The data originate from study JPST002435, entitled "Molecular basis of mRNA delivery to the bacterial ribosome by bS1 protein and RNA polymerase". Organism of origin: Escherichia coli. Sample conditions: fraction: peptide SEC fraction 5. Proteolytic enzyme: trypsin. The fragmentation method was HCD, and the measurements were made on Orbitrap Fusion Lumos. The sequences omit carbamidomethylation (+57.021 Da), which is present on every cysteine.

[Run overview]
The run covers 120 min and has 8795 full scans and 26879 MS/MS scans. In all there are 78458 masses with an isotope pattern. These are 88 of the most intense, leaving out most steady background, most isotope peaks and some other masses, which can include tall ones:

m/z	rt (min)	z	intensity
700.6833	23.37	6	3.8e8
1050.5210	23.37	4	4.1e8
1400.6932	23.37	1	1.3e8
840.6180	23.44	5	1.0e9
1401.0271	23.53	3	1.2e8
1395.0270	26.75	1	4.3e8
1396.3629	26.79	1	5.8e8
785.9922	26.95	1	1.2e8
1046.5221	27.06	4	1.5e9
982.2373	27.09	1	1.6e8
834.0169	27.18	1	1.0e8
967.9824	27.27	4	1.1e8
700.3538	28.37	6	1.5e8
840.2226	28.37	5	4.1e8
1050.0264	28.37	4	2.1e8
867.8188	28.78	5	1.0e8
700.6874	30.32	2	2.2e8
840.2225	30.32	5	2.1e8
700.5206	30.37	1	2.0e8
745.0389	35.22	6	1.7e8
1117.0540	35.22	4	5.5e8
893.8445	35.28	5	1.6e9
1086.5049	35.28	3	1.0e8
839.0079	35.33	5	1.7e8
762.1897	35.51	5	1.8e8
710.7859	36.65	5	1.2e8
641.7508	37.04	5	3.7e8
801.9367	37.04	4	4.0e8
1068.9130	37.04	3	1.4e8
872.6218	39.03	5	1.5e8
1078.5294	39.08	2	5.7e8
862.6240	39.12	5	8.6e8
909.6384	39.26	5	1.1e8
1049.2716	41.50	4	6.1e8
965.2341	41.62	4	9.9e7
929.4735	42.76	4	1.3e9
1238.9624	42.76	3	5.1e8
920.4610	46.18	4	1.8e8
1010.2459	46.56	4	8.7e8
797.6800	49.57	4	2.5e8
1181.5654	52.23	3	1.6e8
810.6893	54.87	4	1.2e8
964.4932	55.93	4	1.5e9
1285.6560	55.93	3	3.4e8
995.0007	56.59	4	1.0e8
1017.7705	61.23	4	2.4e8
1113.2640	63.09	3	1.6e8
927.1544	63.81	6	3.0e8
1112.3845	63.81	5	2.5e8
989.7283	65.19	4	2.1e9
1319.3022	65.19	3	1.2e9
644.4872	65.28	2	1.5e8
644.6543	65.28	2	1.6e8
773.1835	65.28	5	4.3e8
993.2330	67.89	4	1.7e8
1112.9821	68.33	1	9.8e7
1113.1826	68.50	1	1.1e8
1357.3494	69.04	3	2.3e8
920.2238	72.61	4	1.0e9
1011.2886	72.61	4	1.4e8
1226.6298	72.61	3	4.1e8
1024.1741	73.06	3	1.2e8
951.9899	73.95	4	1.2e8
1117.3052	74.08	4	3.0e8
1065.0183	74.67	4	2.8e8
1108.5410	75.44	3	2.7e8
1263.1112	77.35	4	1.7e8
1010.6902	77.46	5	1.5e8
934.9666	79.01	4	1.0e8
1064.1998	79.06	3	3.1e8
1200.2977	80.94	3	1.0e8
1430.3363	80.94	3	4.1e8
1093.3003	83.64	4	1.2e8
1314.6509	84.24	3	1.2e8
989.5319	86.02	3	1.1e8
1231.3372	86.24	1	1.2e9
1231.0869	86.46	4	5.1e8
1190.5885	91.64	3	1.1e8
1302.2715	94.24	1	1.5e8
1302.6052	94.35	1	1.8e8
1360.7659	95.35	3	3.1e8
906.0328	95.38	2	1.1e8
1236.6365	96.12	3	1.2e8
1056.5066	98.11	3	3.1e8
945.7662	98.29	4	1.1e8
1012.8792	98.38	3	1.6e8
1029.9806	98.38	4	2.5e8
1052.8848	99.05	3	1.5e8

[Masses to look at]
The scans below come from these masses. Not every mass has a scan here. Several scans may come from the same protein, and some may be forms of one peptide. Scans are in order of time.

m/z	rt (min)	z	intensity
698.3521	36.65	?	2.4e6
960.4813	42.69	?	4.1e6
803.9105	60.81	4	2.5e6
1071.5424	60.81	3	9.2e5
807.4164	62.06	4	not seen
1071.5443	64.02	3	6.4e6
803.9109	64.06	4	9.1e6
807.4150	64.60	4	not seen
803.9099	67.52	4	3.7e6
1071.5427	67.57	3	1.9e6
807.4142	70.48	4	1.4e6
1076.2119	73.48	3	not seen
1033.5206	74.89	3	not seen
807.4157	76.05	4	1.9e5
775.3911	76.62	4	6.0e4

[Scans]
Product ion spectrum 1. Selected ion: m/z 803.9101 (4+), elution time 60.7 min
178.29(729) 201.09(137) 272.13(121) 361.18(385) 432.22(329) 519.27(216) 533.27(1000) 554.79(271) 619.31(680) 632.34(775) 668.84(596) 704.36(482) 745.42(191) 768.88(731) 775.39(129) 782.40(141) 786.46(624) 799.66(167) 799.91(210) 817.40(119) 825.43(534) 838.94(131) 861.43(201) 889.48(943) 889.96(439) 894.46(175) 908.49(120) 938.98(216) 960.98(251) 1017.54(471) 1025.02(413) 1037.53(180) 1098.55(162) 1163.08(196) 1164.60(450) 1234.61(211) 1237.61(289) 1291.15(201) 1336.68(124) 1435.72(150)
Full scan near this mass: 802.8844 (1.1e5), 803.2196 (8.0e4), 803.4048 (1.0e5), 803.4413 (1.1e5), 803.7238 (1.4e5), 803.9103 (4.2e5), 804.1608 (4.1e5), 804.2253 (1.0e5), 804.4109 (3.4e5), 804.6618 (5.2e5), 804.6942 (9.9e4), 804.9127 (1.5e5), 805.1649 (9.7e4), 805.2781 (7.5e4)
Identified fragments: 533.27 = y5, 889.48 = y9, 632.34 = y6, 768.88 = b14 2+, 619.31 = b11 2+, 668.84 = b12 2+, 825.43 = b15 2+, 704.36 = b13 2+, 1017.54 = y10, 1164.60 = y11, 1025.02 = b18 2+, 361.18 = y3, 432.22 = y4, 1237.61 = b11, 554.79 = b10 2+, 960.98 = b17 2+, 519.27 = b9 2+, 938.98 = y17 2+, 1234.61 = b22 2+, 799.91 = parent-NH3 4+ isotope, 1291.15 = b23 2+, 745.42 = y7, 1037.53 = b9, 894.46 = y16-H2O 2+, 799.66 = parent-NH3 4+, 1098.55 = b19 2+, 1435.72 = y13, 782.40 = y14 2+, 201.09 = EA internal, 838.94 = y15 2+, 775.39 = b20 3+, 1336.68 = b12, 272.13 = QE[Methyl] internal, 908.49 = b8
Assignment: KHEIISEAEAEVAEIQE[Methyl]QFQSGLVTAGER
Est. probability: 90%

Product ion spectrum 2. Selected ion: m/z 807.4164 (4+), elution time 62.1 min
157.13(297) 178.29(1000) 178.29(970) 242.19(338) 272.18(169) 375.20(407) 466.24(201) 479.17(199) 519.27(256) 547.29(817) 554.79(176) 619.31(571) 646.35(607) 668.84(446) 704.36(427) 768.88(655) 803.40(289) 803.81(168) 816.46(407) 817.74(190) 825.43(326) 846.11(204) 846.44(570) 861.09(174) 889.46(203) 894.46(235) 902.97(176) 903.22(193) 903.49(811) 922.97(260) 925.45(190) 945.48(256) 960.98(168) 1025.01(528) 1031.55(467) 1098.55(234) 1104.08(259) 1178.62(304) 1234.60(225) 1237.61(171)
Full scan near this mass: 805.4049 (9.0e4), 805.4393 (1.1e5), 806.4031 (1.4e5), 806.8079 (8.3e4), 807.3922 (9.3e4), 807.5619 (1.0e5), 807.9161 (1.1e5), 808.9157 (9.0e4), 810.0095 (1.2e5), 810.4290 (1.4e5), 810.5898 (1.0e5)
Relative to scan 1, the neutral mass is about 14.03 Da heavier. The peaks in common include that scan's b12 2+, b13 2+, b14 2+, b15 2+, b17 2+, b18 2+, b19 2+ and b22 2+. Shifted by that mass: that scan's y3 to 375.20, y5 to 547.29, y6 to 646.35, y9 to 903.49, y10 to 1031.55.
Identified fragments: 547.29 = y5, 903.49 = y9, 768.88 = b14 2+, 646.35 = y6, 619.31 = b11 2+, 1025.01 = b18 2+, 1031.55 = y10, 668.84 = b12 2+, 704.36 = b13 2+, 375.20 = y3, 816.46 = y8, 825.43 = b15 2+, 1178.62 = y11, 519.27 = b9 2+, 1098.55 = b19 2+, 1234.60 = b22 2+, 889.46 = b16 2+, 554.79 = b10 2+, 861.09 = b23 3+, 1237.61 = b11, 960.98 = b17 2+
Assignment: KHEIISEAEAEVAEIQE[Methyl]QFQSGLVTAGE[Methyl]R
Est. probability: 85%

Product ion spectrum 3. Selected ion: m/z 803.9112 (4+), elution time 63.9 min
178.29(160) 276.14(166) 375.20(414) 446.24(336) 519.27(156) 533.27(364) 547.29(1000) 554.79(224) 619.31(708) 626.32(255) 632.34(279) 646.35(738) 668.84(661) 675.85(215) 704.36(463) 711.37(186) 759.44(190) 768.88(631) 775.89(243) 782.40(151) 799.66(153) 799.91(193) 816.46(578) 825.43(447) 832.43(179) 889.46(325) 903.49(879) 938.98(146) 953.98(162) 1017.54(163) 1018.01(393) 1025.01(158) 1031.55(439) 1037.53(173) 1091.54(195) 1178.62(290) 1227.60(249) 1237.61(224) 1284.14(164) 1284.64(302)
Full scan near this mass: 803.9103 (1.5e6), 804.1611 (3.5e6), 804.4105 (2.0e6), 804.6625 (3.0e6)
The same precursor as scan 1, but 3 min later. A modification may sit on another residue here, which would move the fragments between the two sites. Recurring here: scan 1's b11, b11 2+, b12 2+, b13 2+, b14 2+, b15 2+, y14 2+ and y17 2+.
Identified fragments: 547.29 = y5, 903.49 = y9, 646.35 = y6, 619.31 = b11 2+, 668.84 = b12 2+, 768.88 = b14 2+, 816.46 = y8, 704.36 = b13 2+, 825.43 = b15 2+, 1031.55 = y10, 375.20 = y3, 1018.01 = b18 2+, 446.24 = y4, 889.46 = b16 2+, 1284.64 = b23 2+ isotope, 1178.62 = y11, 1227.60 = b22 2+, 1237.61 = b11, 554.79 = b10 2+, 1091.54 = b19 2+, 799.91 = parent-NH3 4+ isotope, 759.44 = y7, 1037.53 = b9, 276.14 = QF internal, 1284.14 = b23 2+, 953.98 = b17 2+, 519.27 = b9 2+, 799.66 = parent-NH3 4+, 782.40 = y14 2+, 938.98 = y17 2+
Assignment: KHEIISEAEAEVAEIQEQFQSGLVTAGE[Methyl]R
Est. probability: 85%

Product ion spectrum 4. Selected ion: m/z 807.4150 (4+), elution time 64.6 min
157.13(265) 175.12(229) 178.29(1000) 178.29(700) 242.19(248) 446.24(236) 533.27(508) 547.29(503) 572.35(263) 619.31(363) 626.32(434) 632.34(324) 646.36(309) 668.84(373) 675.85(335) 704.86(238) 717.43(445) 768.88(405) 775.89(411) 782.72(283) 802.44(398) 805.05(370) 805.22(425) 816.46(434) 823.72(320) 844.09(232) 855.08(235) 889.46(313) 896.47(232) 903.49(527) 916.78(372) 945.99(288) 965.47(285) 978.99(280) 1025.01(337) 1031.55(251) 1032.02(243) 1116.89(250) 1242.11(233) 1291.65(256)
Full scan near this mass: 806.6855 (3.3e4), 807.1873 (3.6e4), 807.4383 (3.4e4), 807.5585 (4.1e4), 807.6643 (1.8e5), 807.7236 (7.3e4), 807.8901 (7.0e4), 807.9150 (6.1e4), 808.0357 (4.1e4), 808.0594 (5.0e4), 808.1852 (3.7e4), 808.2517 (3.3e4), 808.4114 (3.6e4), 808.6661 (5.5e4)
Identified fragments: none made
Assignment: not identified

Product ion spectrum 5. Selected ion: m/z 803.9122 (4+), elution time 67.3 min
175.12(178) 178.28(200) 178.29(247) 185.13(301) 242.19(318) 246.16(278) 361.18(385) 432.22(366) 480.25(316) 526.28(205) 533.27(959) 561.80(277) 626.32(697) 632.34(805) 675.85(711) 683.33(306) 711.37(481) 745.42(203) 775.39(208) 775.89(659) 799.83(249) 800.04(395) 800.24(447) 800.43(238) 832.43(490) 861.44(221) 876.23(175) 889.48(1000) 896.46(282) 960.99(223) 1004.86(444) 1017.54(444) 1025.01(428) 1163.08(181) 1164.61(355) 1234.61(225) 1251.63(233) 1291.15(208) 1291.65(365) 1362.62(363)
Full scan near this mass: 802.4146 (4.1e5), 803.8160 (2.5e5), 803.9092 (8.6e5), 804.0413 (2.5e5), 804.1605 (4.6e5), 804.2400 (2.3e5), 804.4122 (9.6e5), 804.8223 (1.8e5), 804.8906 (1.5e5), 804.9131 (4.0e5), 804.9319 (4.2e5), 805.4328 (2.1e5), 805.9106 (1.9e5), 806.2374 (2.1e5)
Identified fragments: 889.48 = y9, 533.27 = y5, 632.34 = y6, 675.85 = b12 2+, 626.32 = b11 2+, 775.89 = b14 2+, 832.43 = b15 2+, 711.37 = b13 2+, 1017.54 = y10, 1025.01 = b18 2+, 361.18 = y3, 432.22 = y4, 1291.65 = b23 2+ isotope, 1164.61 = y11, 896.46 = b16 2+, 561.80 = b10 2+, 1251.63 = b11, 1234.61 = b22 2+, 960.99 = b17 2+, 775.39 = y14 2+, 1291.15 = b23 2+, 526.28 = b9 2+, 745.42 = y7, 175.12 = y1
Assignment: KHEIISEAE[Methyl]AEVAEIQEQFQSGLVTAGER
Est. probability: 25%
Not ruled out: KHE[Methyl]IISEAEAEVAEIQEQFQSGLVTAGER 25%; KHEIISE[Methyl]AEAEVAEIQEQFQSGLVTAGER 25%; K[Methyl]HEIISEAEAEVAEIQEQFQSGLVTAGER 5%
The doubt is over which residue is modified.

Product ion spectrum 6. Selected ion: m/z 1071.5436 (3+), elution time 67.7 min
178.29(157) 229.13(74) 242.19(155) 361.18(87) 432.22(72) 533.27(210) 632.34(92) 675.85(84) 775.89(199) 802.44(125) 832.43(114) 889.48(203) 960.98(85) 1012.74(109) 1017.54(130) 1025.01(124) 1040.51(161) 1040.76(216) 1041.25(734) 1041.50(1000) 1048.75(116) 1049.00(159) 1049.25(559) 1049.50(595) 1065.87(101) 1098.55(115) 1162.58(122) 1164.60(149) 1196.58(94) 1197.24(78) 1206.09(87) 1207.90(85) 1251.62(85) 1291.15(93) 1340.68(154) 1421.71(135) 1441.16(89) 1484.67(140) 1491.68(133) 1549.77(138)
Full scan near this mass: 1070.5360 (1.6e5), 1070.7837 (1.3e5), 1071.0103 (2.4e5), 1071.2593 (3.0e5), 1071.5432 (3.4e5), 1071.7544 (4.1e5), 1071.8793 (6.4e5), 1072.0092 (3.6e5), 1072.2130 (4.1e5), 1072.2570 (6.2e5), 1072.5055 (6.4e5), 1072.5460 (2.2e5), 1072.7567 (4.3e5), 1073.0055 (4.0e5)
Identified fragments: 533.27 = y5, 889.48 = y9, 775.89 = b14 2+, 1340.68 = b24 2+, 1164.60 = y11, 1549.77 = y14, 1017.54 = y10, 802.44 = y8, 1025.01 = b18 2+, 1162.58 = b20 2+, 1098.55 = b19 2+, 832.43 = b15 2+, 1065.87 = parent-NH3 3+, 1291.15 = b23 2+, 632.34 = y6, 361.18 = y3, 1206.09 = b21 2+, 960.98 = b17 2+, 1251.62 = b11, 675.85 = b12 2+, 432.22 = y4
Assignment: KHEIISEAEAE[Methyl]VAEIQEQFQSGLVTAGER
Est. probability: 20%
Not ruled out: KHEIISEAE[Methyl]AEVAEIQEQFQSGLVTAGER 20%; KHE[Methyl]IISEAEAEVAEIQEQFQSGLVTAGER 20%; KHEIISE[Methyl]AEAEVAEIQEQFQSGLVTAGER 20%
The doubt is over which residue is modified.

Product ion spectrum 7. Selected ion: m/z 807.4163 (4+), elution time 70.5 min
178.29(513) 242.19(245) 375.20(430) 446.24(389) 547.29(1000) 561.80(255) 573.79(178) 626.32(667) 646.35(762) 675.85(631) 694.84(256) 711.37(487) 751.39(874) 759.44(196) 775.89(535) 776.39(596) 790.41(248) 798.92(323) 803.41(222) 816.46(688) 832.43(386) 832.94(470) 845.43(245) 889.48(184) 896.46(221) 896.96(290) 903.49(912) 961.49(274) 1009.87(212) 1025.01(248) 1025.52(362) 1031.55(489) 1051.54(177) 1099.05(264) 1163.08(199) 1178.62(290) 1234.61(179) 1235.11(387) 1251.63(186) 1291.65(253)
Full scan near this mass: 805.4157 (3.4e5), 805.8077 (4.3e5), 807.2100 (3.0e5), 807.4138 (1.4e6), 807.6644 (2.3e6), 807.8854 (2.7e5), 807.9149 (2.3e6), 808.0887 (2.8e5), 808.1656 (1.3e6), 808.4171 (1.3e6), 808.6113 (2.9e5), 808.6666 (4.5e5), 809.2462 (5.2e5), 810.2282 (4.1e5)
Identified fragments: 547.29 = y5, 903.49 = y9, 646.35 = y6, 816.46 = y8, 626.32 = b11 2+, 675.85 = b12 2+, 776.39 = b14 2+ isotope, 775.89 = b14 2+, 1031.55 = y10, 711.37 = b13 2+, 832.94 = b15 2+ isotope, 375.20 = y3, 446.24 = y4, 1235.11 = b22 2+ isotope, 832.43 = b15 2+, 1025.52 = b18 2+ isotope, 1178.62 = y11, 896.96 = b16 2+ isotope, 561.80 = b10 2+, 1025.01 = b18 2+, 896.46 = b16 2+, 759.44 = y7, 1251.63 = b11, 1234.61 = b22 2+, 1051.54 = b9
Assignment: KHEIISEAE[Methyl]AEVAEIQEQFQSGLVTAGE[Methyl]R
Est. probability: 25%
Not ruled out: KHE[Methyl]IISEAEAEVAEIQEQFQSGLVTAGE[Methyl]R 25%; KHEIISE[Methyl]AEAEVAEIQEQFQSGLVTAGE[Methyl]R 25%; K[Methyl]HEIISEAEAEVAEIQEQFQSGLVTAGE[Methyl]R 5%
The doubt is over which residue is modified.

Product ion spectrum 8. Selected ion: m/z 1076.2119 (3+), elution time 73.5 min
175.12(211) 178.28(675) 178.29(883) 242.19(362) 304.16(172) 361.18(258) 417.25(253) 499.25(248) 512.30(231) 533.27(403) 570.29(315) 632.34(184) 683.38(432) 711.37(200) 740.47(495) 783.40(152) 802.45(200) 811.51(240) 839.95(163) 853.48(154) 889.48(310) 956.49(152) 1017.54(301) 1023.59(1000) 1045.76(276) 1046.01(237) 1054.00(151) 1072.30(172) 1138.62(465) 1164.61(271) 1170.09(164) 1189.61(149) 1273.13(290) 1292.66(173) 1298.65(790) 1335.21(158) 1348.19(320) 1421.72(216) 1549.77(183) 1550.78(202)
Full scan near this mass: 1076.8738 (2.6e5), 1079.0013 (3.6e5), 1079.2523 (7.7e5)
Identified fragments: none made
Assignment: no peptide assigned

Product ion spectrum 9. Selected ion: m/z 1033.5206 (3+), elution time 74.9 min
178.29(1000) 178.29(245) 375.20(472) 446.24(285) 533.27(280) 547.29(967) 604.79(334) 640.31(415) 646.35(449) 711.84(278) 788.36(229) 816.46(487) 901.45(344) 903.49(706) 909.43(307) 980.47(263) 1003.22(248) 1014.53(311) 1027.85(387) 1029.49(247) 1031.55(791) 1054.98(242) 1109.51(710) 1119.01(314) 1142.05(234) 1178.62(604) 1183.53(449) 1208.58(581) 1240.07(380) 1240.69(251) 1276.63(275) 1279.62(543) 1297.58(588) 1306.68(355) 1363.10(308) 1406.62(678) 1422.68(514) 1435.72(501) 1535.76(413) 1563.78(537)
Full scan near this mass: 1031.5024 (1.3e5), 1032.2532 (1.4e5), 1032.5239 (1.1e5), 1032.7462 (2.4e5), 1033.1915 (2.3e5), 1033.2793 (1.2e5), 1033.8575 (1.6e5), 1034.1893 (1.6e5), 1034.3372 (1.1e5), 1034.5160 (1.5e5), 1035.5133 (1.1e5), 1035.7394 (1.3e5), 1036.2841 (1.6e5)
Relative to scan 3, this peptide measures about 114.08 Da lighter. Shared peaks include scan 3's y3, y4, y5, y6, y8, y9, y10 and y11. Shifted by that mass, divided by the ion's charge: that scan's b14 2+ to 711.84 (b13 2+ here).
Identified fragments: 547.29 = y5, 1031.55 = y10, 1109.51 = b10, 903.49 = y9, 1178.62 = y11, 1208.58 = b11, 1279.62 = b12, 1563.78 = y14, 1422.68 = b13, 1435.72 = y13, 816.46 = y8, 375.20 = y3, 646.35 = y6, 640.31 = b12 2+, 1535.76 = b14, 1027.85 = parent-NH3 3+, 1306.68 = y12, 604.79 = b11 2+, 1014.53 = y10-NH3, 909.43 = b8, 446.24 = y4, 711.84 = b13 2+, 1276.63 = b23 2+, 980.47 = b9, 1142.05 = b20 2+
Assignment: HEIISEAEAEVAE[Methyl]IQEQFQSGLVTAGE[Methyl]R
Est. probability: 85%

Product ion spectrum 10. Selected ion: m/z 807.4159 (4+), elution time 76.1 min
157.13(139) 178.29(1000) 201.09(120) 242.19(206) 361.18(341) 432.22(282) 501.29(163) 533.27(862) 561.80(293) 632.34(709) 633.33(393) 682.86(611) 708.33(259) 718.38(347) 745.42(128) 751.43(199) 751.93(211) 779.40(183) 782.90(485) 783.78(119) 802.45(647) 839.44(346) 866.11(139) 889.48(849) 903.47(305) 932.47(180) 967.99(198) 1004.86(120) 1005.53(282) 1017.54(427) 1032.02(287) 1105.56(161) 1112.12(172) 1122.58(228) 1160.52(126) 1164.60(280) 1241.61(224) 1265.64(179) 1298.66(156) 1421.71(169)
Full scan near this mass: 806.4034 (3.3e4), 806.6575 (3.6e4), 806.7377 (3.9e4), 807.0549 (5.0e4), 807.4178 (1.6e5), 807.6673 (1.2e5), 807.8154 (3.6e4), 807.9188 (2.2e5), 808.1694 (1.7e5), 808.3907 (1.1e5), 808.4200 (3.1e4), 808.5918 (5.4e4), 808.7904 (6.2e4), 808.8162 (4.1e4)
Identified fragments: 533.27 = y5, 889.48 = y9, 632.34 = y6, 802.45 = y8, 682.86 = b12 2+, 782.90 = b14 2+, 1017.54 = y10, 633.33 = b11 2+, 718.38 = b13 2+, 839.44 = b15 2+, 361.18 = y3, 903.47 = b16 2+, 561.80 = b10 2+, 1032.02 = b18 2+, 432.22 = y4, 1164.60 = y11, 1122.58 = b10, 1241.61 = b22 2+, 967.99 = b17 2+, 932.47 = b25 3+, 1265.64 = b11, 1421.71 = y13, 1105.56 = b19 2+, 745.42 = y7, 201.09 = AE internal
Assignment: KHEIISE[Methyl]AEAE[Methyl]VAEIQEQFQSGLVTAGER
Est. probability: 25%
Not ruled out: KHE[Methyl]IISEAEAE[Methyl]VAEIQEQFQSGLVTAGER 25%; KHEIISEAE[Methyl]AE[Methyl]VAEIQEQFQSGLVTAGER 25%; K[Methyl]HEIISEAEAE[Methyl]VAEIQEQFQSGLVTAGER 5%
The doubt is over which residue is modified.

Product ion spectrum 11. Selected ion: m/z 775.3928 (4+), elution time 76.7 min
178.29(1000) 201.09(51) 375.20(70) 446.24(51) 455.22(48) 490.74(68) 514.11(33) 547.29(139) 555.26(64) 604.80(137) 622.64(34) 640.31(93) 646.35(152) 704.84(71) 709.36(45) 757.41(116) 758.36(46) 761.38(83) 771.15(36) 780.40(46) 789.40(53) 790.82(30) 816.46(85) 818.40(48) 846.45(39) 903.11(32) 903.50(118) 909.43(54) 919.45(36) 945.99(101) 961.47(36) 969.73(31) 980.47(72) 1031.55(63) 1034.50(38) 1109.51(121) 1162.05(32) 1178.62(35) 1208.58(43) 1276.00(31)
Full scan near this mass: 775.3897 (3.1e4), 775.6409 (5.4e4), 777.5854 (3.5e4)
Same neutral mass as scan 9, at another charge, but 2 min later. A modification may sit on another residue here, which would move the fragments between the two sites. The peaks in common include that scan's y3, y4, y5, y6, y8, y9, y10 and y11.
Identified fragments: 646.35 = y6, 547.29 = y5, 604.80 = b11 2+, 1109.51 = b10, 903.50 = y9, 945.99 = y17 2+, 640.31 = b12 2+, 816.46 = y8, 761.38 = b14 2+, 980.47 = b9, 704.84 = b13 2+, 375.20 = y3, 490.74 = b9 2+, 555.26 = b10 2+, 1031.55 = y10, 909.43 = b8, 789.40 = y14 2+, 201.09 = EA internal, 446.24 = y4, 455.22 = b8 2+, 780.40 = b7, 709.36 = b6, 1208.58 = b11, 1034.50 = b18 2+, 1178.62 = y11, 1162.05 = b21-NH3 2+
Assignment: HEIISEAEAEVAEIQE[Methyl]QFQSGLVTAGE[Methyl]R
Est. probability: 80%

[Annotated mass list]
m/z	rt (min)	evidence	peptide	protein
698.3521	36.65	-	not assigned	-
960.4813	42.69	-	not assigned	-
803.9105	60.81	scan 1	KHEIISEAEAEVAEIQE[Methyl]QFQSGLVTAGER	rpoC
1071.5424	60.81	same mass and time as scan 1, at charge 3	KHEIISEAEAEVAEIQE[Methyl]QFQSGLVTAGER	rpoC
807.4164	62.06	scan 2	KHEIISEAEAEVAEIQE[Methyl]QFQSGLVTAGE[Methyl]R	rpoC
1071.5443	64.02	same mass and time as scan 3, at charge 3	KHEIISEAEAEVAEIQEQFQSGLVTAGE[Methyl]R	rpoC
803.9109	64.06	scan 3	KHEIISEAEAEVAEIQEQFQSGLVTAGE[Methyl]R	rpoC
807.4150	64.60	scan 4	not assigned	-
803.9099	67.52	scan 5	KHEIISEAE[Methyl]AEVAEIQEQFQSGLVTAGER (site uncertain)	rpoC
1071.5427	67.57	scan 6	KHEIISEAEAE[Methyl]VAEIQEQFQSGLVTAGER (site uncertain)	rpoC
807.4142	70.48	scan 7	KHEIISEAE[Methyl]AEVAEIQEQFQSGLVTAGE[Methyl]R (only a guess)	rpoC, if the peptide is right
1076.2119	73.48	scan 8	not assigned	-
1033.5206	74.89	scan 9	HEIISEAEAEVAE[Methyl]IQEQFQSGLVTAGE[Methyl]R	rpoC
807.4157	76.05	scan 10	KHEIISE[Methyl]AEAE[Methyl]VAEIQEQFQSGLVTAGER (site uncertain)	rpoC
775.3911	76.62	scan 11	HEIISEAEAEVAEIQE[Methyl]QFQSGLVTAGE[Methyl]R (uncertain)	rpoC, if the peptide is right

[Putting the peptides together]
- Scans 1, 2, 3, 5, 6, 9 and 10: 2 peptides of DNA-directed RNA polymerase subunit beta' (rpoC, P0A8T8). These scans cover residues 650-678 of its 1407 residues. Scans 7 and 11 may belong here too.